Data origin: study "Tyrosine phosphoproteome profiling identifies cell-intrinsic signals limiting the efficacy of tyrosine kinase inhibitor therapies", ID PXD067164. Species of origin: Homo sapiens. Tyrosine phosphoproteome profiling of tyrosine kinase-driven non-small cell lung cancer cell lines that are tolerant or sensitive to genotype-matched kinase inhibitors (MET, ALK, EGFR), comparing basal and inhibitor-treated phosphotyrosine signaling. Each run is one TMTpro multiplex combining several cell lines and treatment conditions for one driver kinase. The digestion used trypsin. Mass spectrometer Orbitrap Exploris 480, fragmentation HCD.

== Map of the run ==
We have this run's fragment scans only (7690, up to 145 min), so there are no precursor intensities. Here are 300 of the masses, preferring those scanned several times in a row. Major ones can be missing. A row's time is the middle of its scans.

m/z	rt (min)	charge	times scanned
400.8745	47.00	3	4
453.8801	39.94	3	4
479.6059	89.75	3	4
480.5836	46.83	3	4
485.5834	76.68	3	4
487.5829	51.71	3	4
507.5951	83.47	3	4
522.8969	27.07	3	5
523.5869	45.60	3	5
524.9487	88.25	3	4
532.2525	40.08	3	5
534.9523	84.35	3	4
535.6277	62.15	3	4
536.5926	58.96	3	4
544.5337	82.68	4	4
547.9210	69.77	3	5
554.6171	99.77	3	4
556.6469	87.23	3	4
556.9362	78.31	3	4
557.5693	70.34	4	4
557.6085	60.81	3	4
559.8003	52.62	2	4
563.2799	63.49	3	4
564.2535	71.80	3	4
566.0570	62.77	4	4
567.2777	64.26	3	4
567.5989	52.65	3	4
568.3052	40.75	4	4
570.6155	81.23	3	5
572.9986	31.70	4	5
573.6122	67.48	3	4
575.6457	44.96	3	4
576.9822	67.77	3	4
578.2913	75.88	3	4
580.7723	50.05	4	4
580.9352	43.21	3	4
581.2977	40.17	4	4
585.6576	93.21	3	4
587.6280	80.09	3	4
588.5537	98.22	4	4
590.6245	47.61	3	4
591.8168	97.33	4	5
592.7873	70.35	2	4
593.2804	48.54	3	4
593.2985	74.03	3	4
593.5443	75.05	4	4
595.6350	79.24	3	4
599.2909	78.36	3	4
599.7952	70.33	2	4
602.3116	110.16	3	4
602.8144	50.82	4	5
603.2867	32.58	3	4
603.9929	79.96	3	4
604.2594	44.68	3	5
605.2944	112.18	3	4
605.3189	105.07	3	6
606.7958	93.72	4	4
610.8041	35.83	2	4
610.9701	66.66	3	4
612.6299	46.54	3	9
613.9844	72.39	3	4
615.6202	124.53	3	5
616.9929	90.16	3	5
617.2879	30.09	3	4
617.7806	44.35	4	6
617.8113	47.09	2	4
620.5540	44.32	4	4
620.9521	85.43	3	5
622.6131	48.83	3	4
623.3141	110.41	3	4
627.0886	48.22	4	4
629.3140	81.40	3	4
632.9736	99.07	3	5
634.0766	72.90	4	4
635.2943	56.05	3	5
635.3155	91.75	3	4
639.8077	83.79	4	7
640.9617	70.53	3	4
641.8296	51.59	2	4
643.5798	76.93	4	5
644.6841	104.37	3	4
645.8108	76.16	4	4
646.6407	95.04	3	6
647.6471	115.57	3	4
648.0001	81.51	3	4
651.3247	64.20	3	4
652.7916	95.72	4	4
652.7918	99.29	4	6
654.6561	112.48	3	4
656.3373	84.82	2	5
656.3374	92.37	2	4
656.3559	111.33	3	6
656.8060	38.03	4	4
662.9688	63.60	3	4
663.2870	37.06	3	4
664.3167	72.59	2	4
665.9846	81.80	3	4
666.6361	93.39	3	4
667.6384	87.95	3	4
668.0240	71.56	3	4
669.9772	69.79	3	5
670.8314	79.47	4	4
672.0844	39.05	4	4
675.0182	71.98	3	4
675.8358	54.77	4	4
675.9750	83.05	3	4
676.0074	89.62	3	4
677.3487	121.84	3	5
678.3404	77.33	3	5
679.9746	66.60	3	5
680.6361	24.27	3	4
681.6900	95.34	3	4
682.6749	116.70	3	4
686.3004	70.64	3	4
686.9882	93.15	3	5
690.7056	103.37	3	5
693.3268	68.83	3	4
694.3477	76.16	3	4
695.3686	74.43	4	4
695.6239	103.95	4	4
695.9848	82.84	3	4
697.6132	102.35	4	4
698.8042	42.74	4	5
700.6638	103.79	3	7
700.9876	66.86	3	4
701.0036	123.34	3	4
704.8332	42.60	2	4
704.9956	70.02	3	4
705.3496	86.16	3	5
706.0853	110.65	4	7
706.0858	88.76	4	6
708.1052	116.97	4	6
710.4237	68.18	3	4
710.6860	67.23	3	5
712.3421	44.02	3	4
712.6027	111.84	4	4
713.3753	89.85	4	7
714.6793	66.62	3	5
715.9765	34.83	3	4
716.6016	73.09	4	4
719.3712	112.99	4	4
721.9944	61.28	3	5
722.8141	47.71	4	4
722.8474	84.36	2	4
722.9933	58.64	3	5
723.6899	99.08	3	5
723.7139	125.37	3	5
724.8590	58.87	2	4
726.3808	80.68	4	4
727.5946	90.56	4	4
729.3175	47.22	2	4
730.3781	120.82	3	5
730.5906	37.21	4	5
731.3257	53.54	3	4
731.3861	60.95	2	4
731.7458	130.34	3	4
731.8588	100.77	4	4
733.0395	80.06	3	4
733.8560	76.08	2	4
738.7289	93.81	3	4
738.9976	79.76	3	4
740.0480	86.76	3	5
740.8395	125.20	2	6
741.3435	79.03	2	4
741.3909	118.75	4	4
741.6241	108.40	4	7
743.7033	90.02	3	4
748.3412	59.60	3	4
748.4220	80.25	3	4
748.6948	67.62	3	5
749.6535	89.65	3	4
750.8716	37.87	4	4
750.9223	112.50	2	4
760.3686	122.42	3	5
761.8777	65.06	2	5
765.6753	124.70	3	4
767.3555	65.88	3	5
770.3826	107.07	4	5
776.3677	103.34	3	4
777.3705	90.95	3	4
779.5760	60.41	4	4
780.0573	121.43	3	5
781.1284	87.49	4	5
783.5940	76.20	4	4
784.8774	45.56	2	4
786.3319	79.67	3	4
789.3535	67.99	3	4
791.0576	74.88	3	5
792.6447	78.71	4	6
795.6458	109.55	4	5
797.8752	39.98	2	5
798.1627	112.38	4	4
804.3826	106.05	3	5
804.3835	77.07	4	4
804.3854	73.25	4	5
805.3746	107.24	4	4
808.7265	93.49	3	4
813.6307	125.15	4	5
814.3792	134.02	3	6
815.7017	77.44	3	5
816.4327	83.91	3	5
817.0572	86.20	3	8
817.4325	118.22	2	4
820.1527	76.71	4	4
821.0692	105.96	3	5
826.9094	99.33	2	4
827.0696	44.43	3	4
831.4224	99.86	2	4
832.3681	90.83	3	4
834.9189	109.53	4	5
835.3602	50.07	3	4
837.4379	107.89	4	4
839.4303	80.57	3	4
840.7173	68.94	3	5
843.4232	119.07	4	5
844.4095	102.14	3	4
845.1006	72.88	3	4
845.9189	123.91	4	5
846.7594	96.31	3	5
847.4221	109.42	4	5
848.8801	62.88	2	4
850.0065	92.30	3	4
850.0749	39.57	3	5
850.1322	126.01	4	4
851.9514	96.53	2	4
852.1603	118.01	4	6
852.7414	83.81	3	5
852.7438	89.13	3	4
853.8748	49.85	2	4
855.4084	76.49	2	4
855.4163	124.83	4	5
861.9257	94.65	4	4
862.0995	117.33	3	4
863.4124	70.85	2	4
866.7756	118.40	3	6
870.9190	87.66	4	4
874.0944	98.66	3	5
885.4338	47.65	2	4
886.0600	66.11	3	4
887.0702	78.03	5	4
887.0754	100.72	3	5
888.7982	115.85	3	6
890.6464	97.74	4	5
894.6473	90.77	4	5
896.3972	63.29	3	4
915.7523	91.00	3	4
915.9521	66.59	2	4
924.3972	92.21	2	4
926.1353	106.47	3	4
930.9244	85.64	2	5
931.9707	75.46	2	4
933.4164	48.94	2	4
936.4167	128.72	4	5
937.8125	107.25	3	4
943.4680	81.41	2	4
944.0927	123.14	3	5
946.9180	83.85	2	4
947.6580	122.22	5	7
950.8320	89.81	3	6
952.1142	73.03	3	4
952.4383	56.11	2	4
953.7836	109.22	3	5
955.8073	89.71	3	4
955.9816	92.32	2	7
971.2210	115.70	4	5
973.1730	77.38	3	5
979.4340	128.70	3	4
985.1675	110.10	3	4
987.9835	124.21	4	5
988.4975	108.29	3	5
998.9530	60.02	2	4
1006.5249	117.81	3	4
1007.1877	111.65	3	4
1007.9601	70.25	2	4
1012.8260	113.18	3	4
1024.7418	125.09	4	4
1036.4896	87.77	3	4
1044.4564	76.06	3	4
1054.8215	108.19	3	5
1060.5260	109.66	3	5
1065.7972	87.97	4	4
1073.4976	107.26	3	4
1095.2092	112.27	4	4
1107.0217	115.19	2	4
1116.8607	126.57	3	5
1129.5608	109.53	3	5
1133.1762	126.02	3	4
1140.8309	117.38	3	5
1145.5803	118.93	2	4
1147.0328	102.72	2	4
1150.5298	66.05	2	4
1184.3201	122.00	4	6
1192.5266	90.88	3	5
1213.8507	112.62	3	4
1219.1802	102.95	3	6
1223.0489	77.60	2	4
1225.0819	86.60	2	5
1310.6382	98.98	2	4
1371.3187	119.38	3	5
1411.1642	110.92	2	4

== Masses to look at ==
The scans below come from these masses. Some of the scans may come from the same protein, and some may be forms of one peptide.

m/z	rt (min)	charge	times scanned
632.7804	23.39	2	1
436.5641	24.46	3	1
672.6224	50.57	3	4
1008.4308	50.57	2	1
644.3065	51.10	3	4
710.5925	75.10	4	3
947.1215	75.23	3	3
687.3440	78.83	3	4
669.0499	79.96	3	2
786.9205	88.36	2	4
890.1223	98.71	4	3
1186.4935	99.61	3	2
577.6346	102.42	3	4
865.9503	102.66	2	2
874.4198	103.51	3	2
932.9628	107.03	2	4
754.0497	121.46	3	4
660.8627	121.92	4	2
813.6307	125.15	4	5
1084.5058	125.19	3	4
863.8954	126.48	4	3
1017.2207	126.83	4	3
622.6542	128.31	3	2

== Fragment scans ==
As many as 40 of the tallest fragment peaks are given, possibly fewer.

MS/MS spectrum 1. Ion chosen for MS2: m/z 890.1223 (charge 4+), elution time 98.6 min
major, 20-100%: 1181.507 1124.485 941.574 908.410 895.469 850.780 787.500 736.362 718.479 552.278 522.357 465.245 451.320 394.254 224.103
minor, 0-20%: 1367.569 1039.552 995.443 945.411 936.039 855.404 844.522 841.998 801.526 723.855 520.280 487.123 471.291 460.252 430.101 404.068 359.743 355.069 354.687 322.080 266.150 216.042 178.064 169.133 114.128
Matched peaks: imm. Y(ph) at 216.04, internal PGS[+79.9663] at 322.08, y4++ at 359.74, y5-H3PO4++ at 394.25, internal Y[+79.9663]C[+57.0215] at 404.07, internal GEY[+79.9663] at 430.10, y1 at 451.32, b1 at 465.25, y7-H3PO4++ at 471.29, internal GGEY[+79.9663] at 487.12, y7++ at 520.28, y2 at 522.36, b2 at 552.28, y4 at 718.48, b4 at 736.36, y5-H3PO4 at 787.50, y6-H3PO4 at 844.52, b6 at 908.41, y7-H3PO4 at 941.57, b7 at 995.44, y7 at 1039.55, b8 at 1124.49, b9 at 1181.51, b11 at 1367.57
Proposed peptides: {"[+304.2071]-C[+57.0215]SPSGDSEGGEY[+79.9663]C[+57.0215]SILDC[+57.0215]C[+57.0215]PGS[+79.9663]PVAK[+304.2071]": "85%", "[+304.2071]-C[+57.0215]SPSGDSEGGEYC[+57.0215]S[+79.9663]ILDC[+57.0215]C[+57.0215]PGS[+79.9663]PVAK[+304.2071]": "15%"}
Localization is not certain.

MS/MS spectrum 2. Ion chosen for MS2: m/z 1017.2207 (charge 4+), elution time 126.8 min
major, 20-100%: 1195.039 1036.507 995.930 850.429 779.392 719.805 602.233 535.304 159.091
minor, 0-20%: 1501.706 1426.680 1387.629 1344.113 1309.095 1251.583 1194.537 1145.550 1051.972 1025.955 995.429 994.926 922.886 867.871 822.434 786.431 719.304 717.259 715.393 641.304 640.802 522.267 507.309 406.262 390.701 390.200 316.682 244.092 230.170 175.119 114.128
Matched peaks: imm. W at 159.09, y1 at 175.12, internal NE at 244.09, b1 at 406.26, a2 at 507.31, b2 at 535.30, y4 at 602.23, b4-CH4SO at 715.39, y5 at 717.26, b4 at 779.39, b5-CH4SO at 786.43, a5 at 822.43, b5 at 850.43, y17++ at 994.93, y17++ isotope at 995.43, y17++ 2nd isotope at 995.93, b6 at 1036.51
Proposed peptides: {"[+304.2071]-TEPM[+15.9949]AWNETADLGLDIGAQGEPLGYRQDDPSY[+79.9663]R": "90%"}

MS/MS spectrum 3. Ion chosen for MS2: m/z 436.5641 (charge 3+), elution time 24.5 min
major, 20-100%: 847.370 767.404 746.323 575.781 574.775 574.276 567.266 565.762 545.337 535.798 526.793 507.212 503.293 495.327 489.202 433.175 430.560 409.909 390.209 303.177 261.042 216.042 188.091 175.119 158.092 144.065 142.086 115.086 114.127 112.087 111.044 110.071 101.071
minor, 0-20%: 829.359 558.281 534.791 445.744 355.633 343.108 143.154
Matched peaks: imm. Q at 101.07, imm. R-NH3 at 112.09, y1-NH3 at 158.09, y1 at 175.12, imm. Y(ph) at 216.04, y2 at 303.18, y3 at 390.21, p-H2O+++ at 430.56, y4 at 503.29, b2-NH3 at 545.34, b6-H2O++ at 558.28, y5 at 746.32, y6-H2O at 829.36, y6 at 847.37
Proposed peptides: {"[+304.2071]-RTY[+79.9663]LSQR": "99%"}

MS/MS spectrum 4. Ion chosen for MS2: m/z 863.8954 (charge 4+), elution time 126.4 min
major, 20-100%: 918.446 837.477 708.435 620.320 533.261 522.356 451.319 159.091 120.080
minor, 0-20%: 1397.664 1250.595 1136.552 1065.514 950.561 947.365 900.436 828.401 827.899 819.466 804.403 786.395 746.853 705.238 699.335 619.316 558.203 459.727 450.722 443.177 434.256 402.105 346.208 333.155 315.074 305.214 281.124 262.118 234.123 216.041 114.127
Matched peaks: imm. F at 120.08, imm. W at 159.09, imm. Y(ph) at 216.04, internal NF-CO at 234.12, internal NF at 262.12, tag ion at 305.21, internal AY[+79.9663] at 315.07, internal NFA at 333.16, y3-NH3++ at 346.21, internal SAY[+79.9663] at 402.11, b1 at 434.26, internal PSEE at 443.18, y1 at 451.32, y2 at 522.36, internal PSEED at 558.20, b3 at 620.32, internal PSEEDM[+15.9949] at 705.24, y3 at 708.44, b5-H2O at 786.40, b5 at 804.40, y4-H2O at 819.47, y11++ at 827.90, y11++ isotope at 828.40, y4 at 837.48, b6-H2O at 900.44, b6 at 918.45, y5 at 950.56, b7 at 1065.51, b8 at 1136.55, b9 at 1250.60, b10 at 1397.66
Proposed peptides: {"[+304.2071]-EADPSNFANFSAY[+79.9663]PSEEDM[+15.9949]IEWAK[+304.2071]": "65%", "[+304.2071]-EADPSNFANFS[+79.9663]AYPSEEDM[+15.9949]IEWAK[+304.2071]": "30%"}
Localization is not certain.

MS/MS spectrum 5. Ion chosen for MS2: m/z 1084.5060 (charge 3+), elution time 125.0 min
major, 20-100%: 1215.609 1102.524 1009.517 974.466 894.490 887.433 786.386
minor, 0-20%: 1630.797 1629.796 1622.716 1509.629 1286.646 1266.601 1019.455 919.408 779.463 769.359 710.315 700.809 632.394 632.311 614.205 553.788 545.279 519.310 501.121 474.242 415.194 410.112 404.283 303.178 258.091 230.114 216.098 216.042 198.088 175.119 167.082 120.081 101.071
Matched peaks: imm. Q at 101.07, imm. F at 120.08, y1 at 175.12, internal NT-H2O at 198.09, imm. Y(ph) at 216.04, internal NT at 216.10, internal TQ at 230.11, internal PC[+57.0215] at 258.09, y2 at 303.18, b1 at 404.28, internal NTQA at 415.19, y4 at 474.24, internal PC[+57.0215]Y[+79.9663] at 501.12, b2 at 519.31, y5 at 545.28, internal PC[+57.0215]Y[+79.9663]I at 614.21, y6 at 632.31, b3 at 632.39, y8-NH3 at 769.36, b4 at 779.46, y8 at 786.39, y9 at 887.43, b5 at 894.49, y10 at 974.47, b6 at 1009.52, y11 at 1102.52, y12 at 1215.61, b8 at 1266.60, y13 at 1286.65, b9 at 1509.63, b10 at 1622.72, y16 at 1629.80, y16 isotope at 1630.80
Proposed peptides: {"[+304.2071]-VDLFDDPC[+57.0215]Y[+79.9663]INTQALQSTPGSAGNQR": "99%"}

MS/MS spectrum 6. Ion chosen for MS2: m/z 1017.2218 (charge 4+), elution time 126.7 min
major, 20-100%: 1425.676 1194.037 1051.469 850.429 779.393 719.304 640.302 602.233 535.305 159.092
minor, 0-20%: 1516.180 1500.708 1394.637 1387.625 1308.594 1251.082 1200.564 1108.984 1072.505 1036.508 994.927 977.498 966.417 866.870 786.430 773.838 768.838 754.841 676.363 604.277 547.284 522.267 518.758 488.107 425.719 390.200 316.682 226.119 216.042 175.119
The same precursor as scan 2 and at about the same time. Shared peaks include scan 2's b2, b4, b5, b6, y1, y4 and y17++.
Matched peaks: imm. W at 159.09, y1 at 175.12, imm. Y(ph) at 216.04, b2 at 535.31, y4 at 602.23, y12++ at 773.84, b4 at 779.39, b5-CH4SO at 786.43, b5 at 850.43, y14++ at 866.87, y16++ at 966.42, y17++ at 994.93, b6 at 1036.51, y18++ at 1051.47, y19++ at 1108.98, y21++ at 1194.04
Proposed peptides: {"[+304.2071]-TEPM[+15.9949]AWNETADLGLDIGAQGEPLGYRQDDPSY[+79.9663]R": "70%", "[+304.2071]-TEPM[+15.9949]AWNETADLGLDIGAQGEPLGY[+79.9663]RQDDPSYR": "20%"}
Localization is not certain.

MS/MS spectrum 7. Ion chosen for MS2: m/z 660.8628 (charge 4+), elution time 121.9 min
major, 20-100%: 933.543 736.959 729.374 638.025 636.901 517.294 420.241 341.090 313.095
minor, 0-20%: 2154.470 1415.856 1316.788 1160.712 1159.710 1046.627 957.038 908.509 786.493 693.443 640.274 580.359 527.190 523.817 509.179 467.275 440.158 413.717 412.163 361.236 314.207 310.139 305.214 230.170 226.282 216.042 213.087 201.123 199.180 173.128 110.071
Matched peaks: internal SL-CO at 173.13, internal SL at 201.12, internal PD at 213.09, imm. Y(ph) at 216.04, tag ion at 305.21, internal PPD at 310.14, internal PY[+79.9663]-CO at 313.10, internal SLL at 314.21, internal PY[+79.9663] at 341.09, y3++ at 361.24, b1 at 420.24, internal PY[+79.9663]V at 440.16, y5++ at 467.28, b2 at 517.29, y6++ at 523.82, internal PY[+79.9663]VS at 527.19, y7++ at 580.36, y8++ at 636.90, y13+++ at 638.03, internal PY[+79.9663]VSL at 640.27, y9++ at 693.44, b4 at 729.37, y10++ at 736.96, y11++ at 786.49, y5 at 933.54, y6 at 1046.63, y7 at 1159.71, y7 isotope at 1160.71
Proposed peptides: {"[+304.2071]-DPPDPY[+79.9663]VSLLLLPDK[+304.2071]NR": "99%"}

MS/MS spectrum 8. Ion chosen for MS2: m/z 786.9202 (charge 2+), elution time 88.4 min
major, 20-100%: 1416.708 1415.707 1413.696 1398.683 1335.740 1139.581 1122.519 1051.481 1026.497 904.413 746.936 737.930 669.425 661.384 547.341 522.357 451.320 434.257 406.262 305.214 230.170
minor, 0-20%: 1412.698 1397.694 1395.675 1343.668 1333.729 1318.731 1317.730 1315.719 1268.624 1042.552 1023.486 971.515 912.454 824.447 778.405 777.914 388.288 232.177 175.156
Matched peaks: tag ion at 305.21, a1 at 406.26, b1 at 434.26, y1 at 451.32, y2 at 522.36, b2 at 547.34, b3 at 661.38, y3 at 669.43, p-H3PO4++ at 737.93, p-H2O++ at 777.91, p-NH3++ at 778.41, b4 at 904.41, y4 at 912.45, a5 at 1023.49, y5 at 1026.50, b5 at 1051.48, b6 at 1122.52, y6 at 1139.58
Proposed peptides: {"[+304.2071]-ELNY[+79.9663]FAK[+304.2071]": "99%"}

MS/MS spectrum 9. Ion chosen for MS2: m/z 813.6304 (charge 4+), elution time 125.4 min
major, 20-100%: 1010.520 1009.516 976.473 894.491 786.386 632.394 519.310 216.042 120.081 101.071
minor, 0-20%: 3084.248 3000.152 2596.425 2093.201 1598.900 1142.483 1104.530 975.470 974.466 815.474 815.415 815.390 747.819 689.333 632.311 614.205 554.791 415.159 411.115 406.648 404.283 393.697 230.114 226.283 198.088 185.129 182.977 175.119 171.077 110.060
Same neutral mass as scan 5, in a different charge state and at about the same time. The peaks in common include that scan's b2, b3, b5, b6, y1, y6, y8 and y10.
Matched peaks: imm. Q at 101.07, imm. F at 120.08, y1 at 175.12, internal AL at 185.13, imm. Y(ph) at 216.04, internal TQ at 230.11, y8++ at 393.70, b1 at 404.28, b2 at 519.31, internal PC[+57.0215]Y[+79.9663]I at 614.21, y6 at 632.31, b3 at 632.39, y7 at 689.33, y8 at 786.39, b5 at 894.49, y10 at 974.47, y10 isotope at 975.47, b6 at 1009.52
Proposed peptides: {"[+304.2071]-VDLFDDPC[+57.0215]Y[+79.9663]INTQALQSTPGSAGNQR": "85%"}

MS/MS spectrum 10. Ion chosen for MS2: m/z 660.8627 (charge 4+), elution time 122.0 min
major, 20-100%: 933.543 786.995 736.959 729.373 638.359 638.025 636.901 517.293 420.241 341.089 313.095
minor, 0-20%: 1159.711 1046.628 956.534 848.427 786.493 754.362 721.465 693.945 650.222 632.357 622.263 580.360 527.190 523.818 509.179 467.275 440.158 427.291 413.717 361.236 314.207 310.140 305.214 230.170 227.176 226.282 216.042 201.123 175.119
Same precursor as scan 7 and at about the same time. The peaks in common include scan 7's y6, y6++, y7, y7++, y8++, y10++, y11++ and y13+++.
Matched peaks: y1 at 175.12, internal SL at 201.12, imm. Y(ph) at 216.04, internal LL at 227.18, tag ion at 305.21, internal PPD at 310.14, internal PY[+79.9663]-CO at 313.10, internal SLL at 314.21, internal PY[+79.9663] at 341.09, y3++ at 361.24, b1 at 420.24, internal SLLL at 427.29, internal PY[+79.9663]V at 440.16, y5++ at 467.28, b2 at 517.29, y6++ at 523.82, internal PY[+79.9663]VS at 527.19, y7++ at 580.36, y8++ at 636.90, y13+++ at 638.03, y13+++ isotope at 638.36, internal PPDPY[+79.9663] at 650.22, y3 at 721.47, b4 at 729.37, y10++ at 736.96, y11++ at 786.49, y11++ isotope at 787.00, y5 at 933.54, y13++ at 956.53, y6 at 1046.63, y7 at 1159.71
Proposed peptides: {"[+304.2071]-DPPDPY[+79.9663]VSLLLLPDK[+304.2071]NR": "99%"}

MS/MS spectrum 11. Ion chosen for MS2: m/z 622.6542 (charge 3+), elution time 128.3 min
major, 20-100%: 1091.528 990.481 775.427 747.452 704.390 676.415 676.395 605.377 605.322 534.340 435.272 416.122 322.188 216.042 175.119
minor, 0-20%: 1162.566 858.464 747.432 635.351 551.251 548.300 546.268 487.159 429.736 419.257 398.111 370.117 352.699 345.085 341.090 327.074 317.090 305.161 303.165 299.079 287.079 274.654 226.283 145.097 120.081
Matched peaks: imm. F at 120.08, y1 at 175.12, imm. Y(ph) at 216.04, y2-NH3 at 305.16, internal TY[+79.9663]-CO at 317.09, y2 at 322.19, internal TY[+79.9663]-H2O at 327.07, internal TY[+79.9663] at 345.09, internal ATY[+79.9663]-H2O at 398.11, internal ATY[+79.9663] at 416.12, b1 at 419.26, y3 at 435.27, internal ATY[+79.9663]A at 487.16, y4 at 534.34, y9++ at 546.27, b2 at 548.30, b3 at 605.32, y5 at 605.38, a4 at 676.40, y6 at 676.42, b4 at 704.39, a5 at 747.43, y7 at 747.45, b5 at 775.43, b6-H2O at 858.46, y8 at 990.48, y9 at 1091.53, y10 at 1162.57
Proposed peptides: {"[+304.2071]-NEGVATY[+79.9663]AAAVLFR": "99%"}

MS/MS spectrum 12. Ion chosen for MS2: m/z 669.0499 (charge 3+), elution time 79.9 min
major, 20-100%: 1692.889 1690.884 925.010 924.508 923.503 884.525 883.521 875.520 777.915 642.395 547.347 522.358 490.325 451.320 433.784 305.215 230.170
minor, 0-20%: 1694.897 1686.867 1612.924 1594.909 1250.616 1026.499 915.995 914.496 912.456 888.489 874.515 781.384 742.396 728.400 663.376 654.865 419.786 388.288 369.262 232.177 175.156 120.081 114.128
Against scan 8, the neutral mass is about 432.30 Da heavier. The peaks in common include that scan's y1, y2, y4 and y5.
Matched peaks: imm. F at 120.08, tag ion at 305.22, b1++ at 369.26, b2++ at 433.78, y1 at 451.32, b3++ at 490.33, y2 at 522.36, b4++ at 547.35, p-NH3+++ at 663.38, b6++ at 742.40, b7++ at 777.92, y4 at 912.46, y5 at 1026.50, y7-H2O at 1250.62
Proposed peptides: {"[+304.2071]-K[+304.2071]ELNY[+79.9663]FAK[+304.2071]": "99%"}

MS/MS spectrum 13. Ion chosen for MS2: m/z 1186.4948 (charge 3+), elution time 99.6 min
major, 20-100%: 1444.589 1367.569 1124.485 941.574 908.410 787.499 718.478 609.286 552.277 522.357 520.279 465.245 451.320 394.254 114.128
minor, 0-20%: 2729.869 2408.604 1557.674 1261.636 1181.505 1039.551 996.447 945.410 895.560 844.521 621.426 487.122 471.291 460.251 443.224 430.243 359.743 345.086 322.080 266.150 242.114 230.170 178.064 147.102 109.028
The same neutral mass as scan 1, at another charge. Shared peaks include scan 1's b9, b11, y1, y2, y4, y4++, y7 and y7++.
Matched peaks: internal PSG at 242.11, internal PGS[+79.9663] at 322.08, y4++ at 359.74, y5-H3PO4++ at 394.25, y1 at 451.32, b1 at 465.25, y7-H3PO4++ at 471.29, internal GGEY[+79.9663] at 487.12, y7++ at 520.28, y2 at 522.36, b2 at 552.28, y3 at 621.43, y4 at 718.48, y5-H3PO4 at 787.50, y6-H3PO4 at 844.52, b6 at 908.41, y7-H3PO4 at 941.57, y7 at 1039.55, b8 at 1124.49, b9 at 1181.51, y9-H3PO4 at 1261.64, b11 at 1367.57
Proposed peptides: {"[+304.2071]-C[+57.0215]SPSGDSEGGEY[+79.9663]C[+57.0215]SILDC[+57.0215]C[+57.0215]PGS[+79.9663]PVAK[+304.2071]": "75%", "[+304.2071]-C[+57.0215]SPSGDSEGGEYC[+57.0215]S[+79.9663]ILDC[+57.0215]C[+57.0215]PGS[+79.9663]PVAK[+304.2071]": "20%"}
Localization is not certain.

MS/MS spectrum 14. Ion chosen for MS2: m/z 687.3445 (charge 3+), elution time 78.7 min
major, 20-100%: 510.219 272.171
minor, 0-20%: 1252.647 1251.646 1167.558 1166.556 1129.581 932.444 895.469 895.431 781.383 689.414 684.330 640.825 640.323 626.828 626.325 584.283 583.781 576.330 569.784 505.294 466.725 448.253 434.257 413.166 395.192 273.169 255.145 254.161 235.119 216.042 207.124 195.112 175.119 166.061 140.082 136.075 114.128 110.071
Matched peaks: imm. H at 110.07, imm. Y at 136.08, y1 at 175.12, internal PP at 195.11, internal PH-CO at 207.12, imm. Y(ph) at 216.04, internal PH at 235.12, y2-H2O at 254.16, y2-NH3 at 255.15, y2 at 272.17, internal PPEA at 395.19, internal PEAD at 413.17, b1 at 434.26, b2 at 505.29, internal PPEAD at 510.22, b3 at 576.33, b7++ at 583.78, b8++ at 640.32, b8++ isotope at 640.83, y6 at 684.33, b4 at 689.41, y7 at 781.38, b5 at 932.44, b7 at 1166.56, b7 isotope at 1167.56
Proposed peptides: {"[+304.2071]-EAALY[+79.9663]PHLPPEADPR": "99%"}

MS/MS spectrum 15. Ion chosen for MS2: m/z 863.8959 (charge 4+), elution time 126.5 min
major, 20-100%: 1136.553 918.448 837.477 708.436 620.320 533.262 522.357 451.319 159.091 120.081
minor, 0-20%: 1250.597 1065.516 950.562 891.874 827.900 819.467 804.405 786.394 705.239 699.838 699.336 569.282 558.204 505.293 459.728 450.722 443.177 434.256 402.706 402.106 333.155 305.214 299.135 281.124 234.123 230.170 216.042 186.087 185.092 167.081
Matched peaks: imm. F at 120.08, imm. W at 159.09, internal PS-H2O at 167.08, internal PS at 185.09, internal AN at 186.09, imm. Y(ph) at 216.04, internal PSN-H2O at 281.12, internal PSN at 299.14, tag ion at 305.21, internal NFA at 333.16, internal SAY[+79.9663] at 402.11, b1 at 434.26, internal PSEE at 443.18, y1 at 451.32, b2 at 505.29, y2 at 522.36, internal PSEED at 558.20, b3 at 620.32, internal PSEEDM[+15.9949] at 705.24, y3 at 708.44, b5-H2O at 786.39, b5 at 804.41, y4-H2O at 819.47, y11++ at 827.90, y4 at 837.48, b6 at 918.45, y5 at 950.56, b7 at 1065.52, b8 at 1136.55, b9 at 1250.60
Proposed peptides: {"[+304.2071]-EADPSNFANFSAY[+79.9663]PSEEDM[+15.9949]IEWAK[+304.2071]": "60%", "[+304.2071]-EADPSNFANFS[+79.9663]AYPSEEDM[+15.9949]IEWAK[+304.2071]": "35%", "[+304.2071]-EADPSNFANFSAYPS[+79.9663]EEDM[+15.9949]IEWAK[+304.2071]": "5%"}
Localization is not certain.

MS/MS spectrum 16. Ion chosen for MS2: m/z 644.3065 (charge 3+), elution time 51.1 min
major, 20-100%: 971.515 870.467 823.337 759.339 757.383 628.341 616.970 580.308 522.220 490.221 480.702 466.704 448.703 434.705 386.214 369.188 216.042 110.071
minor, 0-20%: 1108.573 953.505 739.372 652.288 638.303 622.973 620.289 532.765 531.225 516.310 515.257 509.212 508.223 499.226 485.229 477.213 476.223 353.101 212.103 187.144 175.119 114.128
Matched peaks: imm. H at 110.07, y1 at 175.12, internal PN at 212.10, imm. Y(ph) at 216.04, y3-NH3 at 369.19, y3 at 386.21, b5++ at 480.70, y4 at 515.26, b3-CH4SO at 516.31, b6-H2O++ at 522.22, b6++ at 531.23, b3 at 580.31, p-CH4SO+++ at 622.97, y5 at 628.34, p-H2O+++ at 638.30, b8++ at 652.29, y6-H2O at 739.37, y6 at 757.38, b4-CH4SO at 759.34, b4 at 823.34, y7 at 870.47, y8-H2O at 953.51, y8 at 971.52, y9 at 1108.57
Proposed peptides: {"[+304.2071]-M[+15.9949]GAY[+79.9663]HTIELEPNR": "99%"}

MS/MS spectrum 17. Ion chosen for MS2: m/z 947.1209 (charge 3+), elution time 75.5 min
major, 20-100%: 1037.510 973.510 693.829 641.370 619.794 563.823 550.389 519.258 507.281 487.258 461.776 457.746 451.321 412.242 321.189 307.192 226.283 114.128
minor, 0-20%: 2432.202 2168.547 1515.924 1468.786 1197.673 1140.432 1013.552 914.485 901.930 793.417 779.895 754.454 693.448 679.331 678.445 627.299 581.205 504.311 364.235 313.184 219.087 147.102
Matched peaks: b3++ at 321.19, y1 at 451.32, b5++ at 457.75, y5-CH4SO++ at 487.26, b2 at 504.31, b6++ at 507.28, y5++ at 519.26, y2 at 550.39, b7++ at 563.82, b3 at 641.37, b4 at 754.45, b11++ at 779.90, y3 at 793.42, b13++ at 901.93, b5 at 914.49, y5-CH4SO at 973.51, b6 at 1013.55, y5 at 1037.51, b8 at 1197.67
Proposed peptides: {"[+304.2071]-QAHLC[+57.0215]VLASNC[+57.0215]DEPM[+15.9949]Y[+79.9663]VK[+304.2071]": "99%"}

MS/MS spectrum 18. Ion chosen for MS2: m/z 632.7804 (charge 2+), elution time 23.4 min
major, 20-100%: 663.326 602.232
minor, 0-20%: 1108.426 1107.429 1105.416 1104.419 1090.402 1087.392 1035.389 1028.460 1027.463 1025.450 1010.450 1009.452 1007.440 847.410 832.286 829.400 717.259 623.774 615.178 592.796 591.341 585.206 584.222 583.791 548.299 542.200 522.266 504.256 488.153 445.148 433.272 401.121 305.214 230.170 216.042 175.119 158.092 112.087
Relative to scan 2, this peptide measures about 2801.31 Da lighter. Recurring here: that scan's y1, y4 and y5.
Matched peaks: imm. R-NH3 at 112.09, y1-NH3 at 158.09, y1 at 175.12, imm. Y(ph) at 216.04, tag ion at 305.21, y2-NH3 at 401.12, b1 at 433.27, y3-NH3 at 488.15, b2 at 548.30, p-H3PO4++ at 583.79, y4-H2O at 584.22, y4-NH3 at 585.21, y4 at 602.23, p-H2O++ at 623.77, b3 at 663.33, y5 at 717.26, b5-H2O at 829.40, y6 at 832.29, b5 at 847.41
Proposed peptides: {"[+304.2071]-QDDPSY[+79.9663]R": "99%"}

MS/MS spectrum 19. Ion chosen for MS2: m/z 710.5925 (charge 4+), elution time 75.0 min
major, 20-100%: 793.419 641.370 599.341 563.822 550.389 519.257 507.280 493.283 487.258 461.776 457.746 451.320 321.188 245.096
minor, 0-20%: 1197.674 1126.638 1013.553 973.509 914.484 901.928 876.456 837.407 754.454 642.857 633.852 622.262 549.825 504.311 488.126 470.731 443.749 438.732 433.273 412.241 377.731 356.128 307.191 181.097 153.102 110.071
The same neutral mass as scan 17, in a different charge state and at about the same time. Shared peaks include that scan's b6++, b7++, b8, b13++, y1, y2, y3 and y5++.
Matched peaks: imm. H at 110.07, internal PM[+15.9949] at 245.10, b3++ at 321.19, b4++ at 377.73, b1 at 433.27, y4-CH4SO++ at 438.73, y1 at 451.32, b5++ at 457.75, y4++ at 470.73, y5-CH4SO++ at 487.26, internal PM[+15.9949]Y[+79.9663] at 488.13, b2 at 504.31, b6++ at 507.28, y5++ at 519.26, y2 at 550.39, b7++ at 563.82, b8++ at 599.34, b9-H2O++ at 633.85, b3 at 641.37, b9++ at 642.86, b4 at 754.45, y3 at 793.42, b12++ at 837.41, y4-CH4SO at 876.46, b13++ at 901.93, b5 at 914.48, y5-CH4SO at 973.51, b6 at 1013.55, b7 at 1126.64, b8 at 1197.67
Proposed peptides: {"[+304.2071]-QAHLC[+57.0215]VLASNC[+57.0215]DEPM[+15.9949]Y[+79.9663]VK[+304.2071]": "99%"}

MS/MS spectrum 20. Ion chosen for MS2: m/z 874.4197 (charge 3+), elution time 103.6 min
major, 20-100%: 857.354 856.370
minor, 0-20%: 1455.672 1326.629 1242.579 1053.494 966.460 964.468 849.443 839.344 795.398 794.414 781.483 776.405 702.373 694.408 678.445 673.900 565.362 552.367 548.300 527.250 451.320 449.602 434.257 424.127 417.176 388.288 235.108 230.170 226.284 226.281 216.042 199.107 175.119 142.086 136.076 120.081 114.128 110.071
Matched peaks: imm. F at 120.08, imm. Y at 136.08, imm. Y(ph) at 216.04, internal PGFD at 417.18, b1 at 434.26, y1 at 451.32, y6++ at 527.25, b2 at 548.30, y2 at 552.37, b4 at 702.37, y3 at 795.40, b5 at 849.44, b6 at 964.47, y5 at 966.46, y6 at 1053.49, b10 at 1326.63, b11 at 1455.67
Proposed peptides: {"[+304.2071]-ENPGFDFSGAEISGNY[+79.9663]TK[+304.2071]": "99%"}

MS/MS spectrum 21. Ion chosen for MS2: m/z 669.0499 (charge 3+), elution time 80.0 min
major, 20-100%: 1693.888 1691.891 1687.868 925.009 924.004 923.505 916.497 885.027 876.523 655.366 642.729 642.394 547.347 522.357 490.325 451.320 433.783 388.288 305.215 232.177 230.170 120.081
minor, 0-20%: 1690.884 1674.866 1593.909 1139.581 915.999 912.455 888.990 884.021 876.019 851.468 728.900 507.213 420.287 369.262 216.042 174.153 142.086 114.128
The same precursor as scan 12 and at about the same time. The peaks in common include that scan's b1++, b2++, b3++, b4++, y1, y2 and y4.
Matched peaks: imm. F at 120.08, imm. Y(ph) at 216.04, tag ion at 305.22, b1++ at 369.26, b2++ at 433.78, y1 at 451.32, b3++ at 490.33, y2 at 522.36, b4++ at 547.35, y4 at 912.46, y6 at 1139.58
Proposed peptides: {"[+304.2071]-K[+304.2071]ELNY[+79.9663]FAK[+304.2071]": "99%"}

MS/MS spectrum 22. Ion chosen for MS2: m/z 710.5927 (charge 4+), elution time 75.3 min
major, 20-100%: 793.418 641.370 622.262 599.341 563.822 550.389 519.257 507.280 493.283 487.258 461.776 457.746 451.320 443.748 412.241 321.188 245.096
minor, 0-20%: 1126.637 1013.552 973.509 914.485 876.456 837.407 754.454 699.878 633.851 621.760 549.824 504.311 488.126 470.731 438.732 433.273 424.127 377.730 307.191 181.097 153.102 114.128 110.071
Same precursor as scan 19 and at about the same time. The peaks in common include that scan's b7++, b8++, b12++, y1, y2, y3, y4++ and y5++.
Matched peaks: imm. H at 110.07, internal PM[+15.9949] at 245.10, b3++ at 321.19, b4++ at 377.73, b1 at 433.27, y4-CH4SO++ at 438.73, y1 at 451.32, b5++ at 457.75, y4++ at 470.73, y5-CH4SO++ at 487.26, internal PM[+15.9949]Y[+79.9663] at 488.13, b2 at 504.31, b6++ at 507.28, y5++ at 519.26, y2 at 550.39, b7++ at 563.82, b8++ at 599.34, b9-H2O++ at 633.85, b3 at 641.37, b10++ at 699.88, b4 at 754.45, y3 at 793.42, b12++ at 837.41, y4-CH4SO at 876.46, b5 at 914.49, y5-CH4SO at 973.51, b6 at 1013.55, b7 at 1126.64
Proposed peptides: {"[+304.2071]-QAHLC[+57.0215]VLASNC[+57.0215]DEPM[+15.9949]Y[+79.9663]VK[+304.2071]": "99%"}

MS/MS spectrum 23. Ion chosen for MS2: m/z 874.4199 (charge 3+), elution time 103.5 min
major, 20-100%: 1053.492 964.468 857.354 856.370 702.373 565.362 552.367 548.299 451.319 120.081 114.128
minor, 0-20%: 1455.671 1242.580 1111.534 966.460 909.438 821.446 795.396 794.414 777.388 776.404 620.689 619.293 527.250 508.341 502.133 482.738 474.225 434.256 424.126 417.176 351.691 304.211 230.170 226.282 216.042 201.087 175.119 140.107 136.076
Same precursor as scan 20 and at about the same time. Recurring here: that scan's b6, b11, y1, y2, y3, y5, y6 and y6++.
Matched peaks: imm. F at 120.08, imm. Y at 136.08, internal AE at 201.09, imm. Y(ph) at 216.04, internal PGFD at 417.18, b1 at 434.26, y1 at 451.32, internal SGNY[+79.9663] at 502.13, y6++ at 527.25, b2 at 548.30, y2 at 552.37, b4 at 702.37, y3-H2O at 777.39, y3 at 795.40, y4 at 909.44, b6 at 964.47, y5 at 966.46, y6 at 1053.49, b7 at 1111.53, b11 at 1455.67
Proposed peptides: {"[+304.2071]-ENPGFDFSGAEISGNY[+79.9663]TK[+304.2071]": "99%"}

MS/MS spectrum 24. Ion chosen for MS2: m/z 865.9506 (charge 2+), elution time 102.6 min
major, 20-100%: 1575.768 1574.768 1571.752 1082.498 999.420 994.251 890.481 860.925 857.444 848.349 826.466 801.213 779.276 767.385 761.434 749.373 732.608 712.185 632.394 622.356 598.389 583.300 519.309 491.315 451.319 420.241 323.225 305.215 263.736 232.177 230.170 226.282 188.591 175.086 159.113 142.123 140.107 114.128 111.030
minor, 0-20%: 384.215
Matched peaks: tag ion at 305.22, b1 at 420.24, y1 at 451.32, a2 at 491.32, b2 at 519.31, y2 at 598.39, b3 at 632.39, b4 at 761.43, b5 at 890.48
Proposed peptides: {"[+304.2071]-DVIEEY[+79.9663]FK[+304.2071]": "99%"}

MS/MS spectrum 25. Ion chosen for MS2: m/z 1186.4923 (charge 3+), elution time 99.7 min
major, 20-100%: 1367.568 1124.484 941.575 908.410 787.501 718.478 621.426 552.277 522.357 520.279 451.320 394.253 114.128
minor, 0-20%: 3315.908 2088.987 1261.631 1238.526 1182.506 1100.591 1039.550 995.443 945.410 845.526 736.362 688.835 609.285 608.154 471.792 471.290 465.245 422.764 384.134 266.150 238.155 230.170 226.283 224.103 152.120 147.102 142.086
Same neutral mass as scan 1, at another charge. The peaks in common include that scan's b7, b8, b11, y1, y2, y4, y7 and y7++.
Matched peaks: y5-H3PO4++ at 394.25, y6-H3PO4++ at 422.76, y1 at 451.32, b1 at 465.25, y7-H3PO4++ at 471.29, y7-H3PO4++ isotope at 471.79, y7++ at 520.28, y2 at 522.36, b2 at 552.28, y3 at 621.43, y10-H3PO4++ at 688.84, y4 at 718.48, b4 at 736.36, y5-H3PO4 at 787.50, b6 at 908.41, y7-H3PO4 at 941.58, b7 at 995.44, y7 at 1039.55, b8 at 1124.48, b10 at 1238.53, y9-H3PO4 at 1261.63, b11 at 1367.57
Proposed peptides: {"[+304.2071]-C[+57.0215]SPSGDSEGGEY[+79.9663]C[+57.0215]SILDC[+57.0215]C[+57.0215]PGS[+79.9663]PVAK[+304.2071]": "70%", "[+304.2071]-C[+57.0215]SPSGDSEGGEYC[+57.0215]S[+79.9663]ILDC[+57.0215]C[+57.0215]PGS[+79.9663]PVAK[+304.2071]": "25%"}
Localization is not certain.

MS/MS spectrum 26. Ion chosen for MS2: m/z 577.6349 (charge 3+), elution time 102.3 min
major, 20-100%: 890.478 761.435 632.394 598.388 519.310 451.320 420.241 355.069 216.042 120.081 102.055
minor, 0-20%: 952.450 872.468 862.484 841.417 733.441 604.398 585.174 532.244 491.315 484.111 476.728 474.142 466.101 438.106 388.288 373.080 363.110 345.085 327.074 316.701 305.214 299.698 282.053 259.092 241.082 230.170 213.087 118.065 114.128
Same neutral mass as scan 24, at another charge and at about the same time. Shared peaks include scan 24's b1, b2, b3, b4, b5, y1 and y2.
Matched peaks: imm. E at 102.06, imm. F at 120.08, imm. Y(ph) at 216.04, internal EE-H2O at 241.08, internal EE at 259.09, y2++ at 299.70, tag ion at 305.21, internal EY[+79.9663]-CO at 345.09, internal EY[+79.9663]-H2O at 355.07, internal EY[+79.9663] at 373.08, b1 at 420.24, y1 at 451.32, y4-H2O++ at 476.73, a2 at 491.32, b2 at 519.31, y2 at 598.39, a3 at 604.40, b3 at 632.39, a4 at 733.44, b4 at 761.44, y3 at 841.42, a5 at 862.48, b5-H2O at 872.47, b5 at 890.48, y4-H2O at 952.45
Proposed peptides: {"[+304.2071]-DVIEEY[+79.9663]FK[+304.2071]": "99%"}

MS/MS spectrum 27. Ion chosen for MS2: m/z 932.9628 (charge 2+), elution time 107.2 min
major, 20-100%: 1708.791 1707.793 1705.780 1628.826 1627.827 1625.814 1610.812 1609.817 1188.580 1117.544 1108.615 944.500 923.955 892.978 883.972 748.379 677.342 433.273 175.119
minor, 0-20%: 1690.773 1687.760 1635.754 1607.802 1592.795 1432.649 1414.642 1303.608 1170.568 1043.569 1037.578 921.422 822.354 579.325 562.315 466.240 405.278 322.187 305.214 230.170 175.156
Matched peaks: y1 at 175.12, tag ion at 305.21, y2 at 322.19, a1 at 405.28, b1 at 433.27, y4 at 466.24, b2 at 562.32, y5 at 579.33, b3 at 677.34, b4 at 748.38, y6 at 822.35, p-H3PO4++ at 883.97, y7 at 921.42, p-H2O++ at 923.96, b6 at 944.50, b7 at 1043.57, y9 at 1117.54, y10-H2O at 1170.57, y10 at 1188.58, y11 at 1303.61, y12-H2O at 1414.64, y12 at 1432.65
Proposed peptides: {"[+304.2071]-QEDAPVVY[+79.9663]LGSFR": "99%"}

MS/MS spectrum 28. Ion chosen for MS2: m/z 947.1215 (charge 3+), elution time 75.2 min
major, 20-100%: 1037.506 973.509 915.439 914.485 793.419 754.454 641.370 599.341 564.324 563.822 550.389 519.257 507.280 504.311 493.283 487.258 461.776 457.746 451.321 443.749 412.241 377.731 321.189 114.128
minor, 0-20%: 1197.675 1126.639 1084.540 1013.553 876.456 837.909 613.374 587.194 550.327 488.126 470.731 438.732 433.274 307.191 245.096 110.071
The same neutral mass as scan 22, in a different charge state and at about the same time. Recurring here: that scan's b7, b7++, b8++, y1, y2, y3, y4++ and y5++.
Matched peaks: imm. H at 110.07, internal PM[+15.9949] at 245.10, b3++ at 321.19, b4++ at 377.73, b1 at 433.27, y4-CH4SO++ at 438.73, y1 at 451.32, b5++ at 457.75, y4++ at 470.73, y5-CH4SO++ at 487.26, internal PM[+15.9949]Y[+79.9663] at 488.13, b2 at 504.31, b6++ at 507.28, y5++ at 519.26, y2 at 550.39, b7++ at 563.82, internal PM[+15.9949]Y[+79.9663]V at 587.19, b8++ at 599.34, a3 at 613.37, b3 at 641.37, b4 at 754.45, y3 at 793.42, y4-CH4SO at 876.46, b5 at 914.49, y5-CH4SO at 973.51, b6 at 1013.55, y5 at 1037.51, b7 at 1126.64, b8 at 1197.68
Proposed peptides: {"[+304.2071]-QAHLC[+57.0215]VLASNC[+57.0215]DEPM[+15.9949]Y[+79.9663]VK[+304.2071]": "99%"}

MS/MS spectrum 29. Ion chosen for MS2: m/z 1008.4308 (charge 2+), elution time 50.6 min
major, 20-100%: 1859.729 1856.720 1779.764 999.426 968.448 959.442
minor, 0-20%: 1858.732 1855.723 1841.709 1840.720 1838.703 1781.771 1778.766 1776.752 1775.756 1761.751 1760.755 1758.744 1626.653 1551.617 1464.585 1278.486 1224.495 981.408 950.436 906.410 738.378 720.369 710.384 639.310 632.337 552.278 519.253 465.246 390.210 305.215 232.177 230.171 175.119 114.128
Matched peaks: y1 at 175.12, tag ion at 305.22, y3 at 390.21, b1 at 465.25, y4 at 519.25, b2 at 552.28, y5 at 632.34, b3 at 639.31, a4 at 710.38, b4-H2O at 720.37, b4 at 738.38, y7 at 906.41, p-H3PO4++ at 959.44, b5 at 981.41, p-H2O++ at 999.43, b7 at 1224.50, y9 at 1278.49, y11 at 1464.59, y12 at 1551.62, b10 at 1626.65
Proposed peptides: {"[+304.2071]-C[+57.0215]SSVY[+79.9663]ENC[+57.0215]LEQSR": "99%"}

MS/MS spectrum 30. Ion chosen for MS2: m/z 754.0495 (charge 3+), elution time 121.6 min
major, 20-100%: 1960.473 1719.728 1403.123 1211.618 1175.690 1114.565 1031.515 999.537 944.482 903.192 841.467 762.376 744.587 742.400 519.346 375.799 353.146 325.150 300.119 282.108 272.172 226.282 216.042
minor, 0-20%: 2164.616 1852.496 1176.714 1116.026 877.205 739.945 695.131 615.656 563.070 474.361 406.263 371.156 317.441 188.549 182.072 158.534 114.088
Matched peaks: imm. Y(ph) at 216.04, y2 at 272.17, internal SPD-H2O at 282.11, internal SPD at 300.12, internal PDSA at 371.16, b1 at 406.26, b2 at 519.35, y6 at 742.40, b3 at 762.38, y7 at 841.47, b5-H2O at 944.48, y9 at 999.54, b6-H2O at 1031.52, y10 at 1114.57, y11 at 1211.62
Proposed peptides: {"[+304.2071]-TIY[+79.9663]LSSPDSAVGVQWPR": "99%"}

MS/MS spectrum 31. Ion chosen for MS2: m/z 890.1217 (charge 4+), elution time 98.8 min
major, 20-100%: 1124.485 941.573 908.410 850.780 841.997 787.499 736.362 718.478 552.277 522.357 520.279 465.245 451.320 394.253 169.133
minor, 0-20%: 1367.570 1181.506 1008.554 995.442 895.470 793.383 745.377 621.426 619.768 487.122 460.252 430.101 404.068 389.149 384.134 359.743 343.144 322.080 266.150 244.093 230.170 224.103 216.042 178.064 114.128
The same precursor as scan 1 and at about the same time. The peaks in common include that scan's b8, b9, b11, y1, y2, y4, y4++ and y7++.
Matched peaks: imm. Y(ph) at 216.04, internal EGG at 244.09, internal PGS[+79.9663] at 322.08, y4++ at 359.74, internal LDC[+57.0215] at 389.15, y5-H3PO4++ at 394.25, internal Y[+79.9663]C[+57.0215] at 404.07, internal GEY[+79.9663] at 430.10, y1 at 451.32, b1 at 465.25, internal GGEY[+79.9663] at 487.12, y7++ at 520.28, y2 at 522.36, b2 at 552.28, y3 at 621.43, y4 at 718.48, b4 at 736.36, y11-H3PO4++ at 745.38, y5-H3PO4 at 787.50, b5 at 793.38, b6 at 908.41, y7-H3PO4 at 941.57, b7 at 995.44, b8 at 1124.49, b9 at 1181.51, b11 at 1367.57
Proposed peptides: {"[+304.2071]-C[+57.0215]SPSGDSEGGEY[+79.9663]C[+57.0215]SILDC[+57.0215]C[+57.0215]PGS[+79.9663]PVAK[+304.2071]": "85%", "[+304.2071]-C[+57.0215]SPSGDSEGGEYC[+57.0215]S[+79.9663]ILDC[+57.0215]C[+57.0215]PGS[+79.9663]PVAK[+304.2071]": "15%"}
Localization is not certain.

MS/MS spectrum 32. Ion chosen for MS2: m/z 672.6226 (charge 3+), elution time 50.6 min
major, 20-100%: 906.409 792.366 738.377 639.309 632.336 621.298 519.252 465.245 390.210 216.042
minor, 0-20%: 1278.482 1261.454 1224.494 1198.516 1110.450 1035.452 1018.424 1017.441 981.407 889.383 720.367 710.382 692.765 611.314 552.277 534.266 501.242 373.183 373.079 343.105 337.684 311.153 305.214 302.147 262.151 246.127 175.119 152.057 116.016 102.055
Same neutral mass as scan 29, at another charge and at about the same time. Recurring here: scan 29's b5, b7, y1, y3, y4, y5, y7 and y9.
Matched peaks: imm. E at 102.06, y1 at 175.12, imm. Y(ph) at 216.04, y2 at 262.15, tag ion at 305.21, internal VY[+79.9663] at 343.11, internal Y[+79.9663]E at 373.08, y3-NH3 at 373.18, y3 at 390.21, b1 at 465.25, y4-H2O at 501.24, y4 at 519.25, b2-H2O at 534.27, b2 at 552.28, a3 at 611.31, b3-H2O at 621.30, y5 at 632.34, b3 at 639.31, a4 at 710.38, b4-H2O at 720.37, b4 at 738.38, y6 at 792.37, y7-NH3 at 889.38, y7 at 906.41, b5 at 981.41, y8-H2O at 1017.44, y8-NH3 at 1018.42, y8 at 1035.45, b6 at 1110.45, b7 at 1224.49, y9-NH3 at 1261.45, y9 at 1278.48
Proposed peptides: {"[+304.2071]-C[+57.0215]SSVY[+79.9663]ENC[+57.0215]LEQSR": "99%"}

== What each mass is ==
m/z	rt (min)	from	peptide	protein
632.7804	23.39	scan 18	[+304.2071]-QDDPSY[+79.9663]R	CTNNB1
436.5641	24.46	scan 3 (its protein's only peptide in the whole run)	[+304.2071]-RTY[+79.9663]LSQR	CBLL1 (rests on one peptide)
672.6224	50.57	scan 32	[+304.2071]-C[+57.0215]SSVY[+79.9663]ENC[+57.0215]LEQSR	SHC4
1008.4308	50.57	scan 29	[+304.2071]-C[+57.0215]SSVY[+79.9663]ENC[+57.0215]LEQSR	SHC4
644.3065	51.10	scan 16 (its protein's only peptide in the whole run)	[+304.2071]-M[+15.9949]GAY[+79.9663]HTIELEPNR	PELO (rests on one peptide)
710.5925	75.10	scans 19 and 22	[+304.2071]-QAHLC[+57.0215]VLASNC[+57.0215]DEPM[+15.9949]Y[+79.9663]VK[+304.2071]	RPS12
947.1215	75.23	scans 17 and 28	[+304.2071]-QAHLC[+57.0215]VLASNC[+57.0215]DEPM[+15.9949]Y[+79.9663]VK[+304.2071]	RPS12
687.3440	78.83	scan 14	[+304.2071]-EAALY[+79.9663]PHLPPEADPR	SQSTM1
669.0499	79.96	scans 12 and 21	[+304.2071]-K[+304.2071]ELNY[+79.9663]FAK[+304.2071]	PGK1
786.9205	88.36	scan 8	[+304.2071]-ELNY[+79.9663]FAK[+304.2071]	PGK1
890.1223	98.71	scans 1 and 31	[+304.2071]-C[+57.0215]SPSGDSEGGEY[+79.9663]C[+57.0215]SILDC[+57.0215]C[+57.0215]PGS[+79.9663]PVAK[+304.2071] (site uncertain)	PRAG1
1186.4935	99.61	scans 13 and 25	[+304.2071]-C[+57.0215]SPSGDSEGGEY[+79.9663]C[+57.0215]SILDC[+57.0215]C[+57.0215]PGS[+79.9663]PVAK[+304.2071] (site uncertain)	PRAG1
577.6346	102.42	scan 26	[+304.2071]-DVIEEY[+79.9663]FK[+304.2071]	RPS12
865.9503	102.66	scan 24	[+304.2071]-DVIEEY[+79.9663]FK[+304.2071]	RPS12
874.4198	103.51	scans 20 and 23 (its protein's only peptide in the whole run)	[+304.2071]-ENPGFDFSGAEISGNY[+79.9663]TK[+304.2071]	NUDCD2 (rests on one peptide)
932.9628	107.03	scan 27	[+304.2071]-QEDAPVVY[+79.9663]LGSFR	PRAG1
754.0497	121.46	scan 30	[+304.2071]-TIY[+79.9663]LSSPDSAVGVQWPR	PRAG1
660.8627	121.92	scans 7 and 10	[+304.2071]-DPPDPY[+79.9663]VSLLLLPDK[+304.2071]NR	ESYT1
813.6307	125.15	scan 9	[+304.2071]-VDLFDDPC[+57.0215]Y[+79.9663]INTQALQSTPGSAGNQR	SHC4
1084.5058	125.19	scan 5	[+304.2071]-VDLFDDPC[+57.0215]Y[+79.9663]INTQALQSTPGSAGNQR	SHC4
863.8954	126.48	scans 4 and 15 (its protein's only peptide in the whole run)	[+304.2071]-EADPSNFANFSAY[+79.9663]PSEEDM[+15.9949]IEWAK[+304.2071] (site uncertain)	EPS15 (rests on one peptide)
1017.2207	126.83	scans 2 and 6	[+304.2071]-TEPM[+15.9949]AWNETADLGLDIGAQGEPLGYRQDDPSY[+79.9663]R	CTNNB1
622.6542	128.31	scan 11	[+304.2071]-NEGVATY[+79.9663]AAAVLFR	CTNNB1

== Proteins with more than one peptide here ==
- Scans 1, 13, 25, 27, 30 and 31: 3 peptides of Inactive tyrosine-protein kinase PRAG1 (PRAG1, Q86YV5). These scans cover residues 125-137, 242-267 and 487-503 of its 1406 residues.
- Scans 2, 6, 11 and 18: 3 peptides of Catenin beta-1 (CTNNB1, P35222). These scans cover residues 648-661 and 685-717 of its 781 residues.
- Scans 5, 9, 29 and 32: 2 peptides of SHC-transforming protein 4 (SHC4, Q6S5L8). These scans cover residues 420-432 and 457-482 of its 630 residues.
- Scans 8, 12 and 21: 2 peptides of Phosphoglycerate kinase 1 (PGK1, P00558). These scans cover residues 192-199 of its 417 residues.
- Scans 17, 19, 22, 24, 26 and 28: 2 peptides of Small ribosomal subunit protein eS12 (RPS12, P25398). These scans cover residues 46-63 and 122-129 of its 132 residues.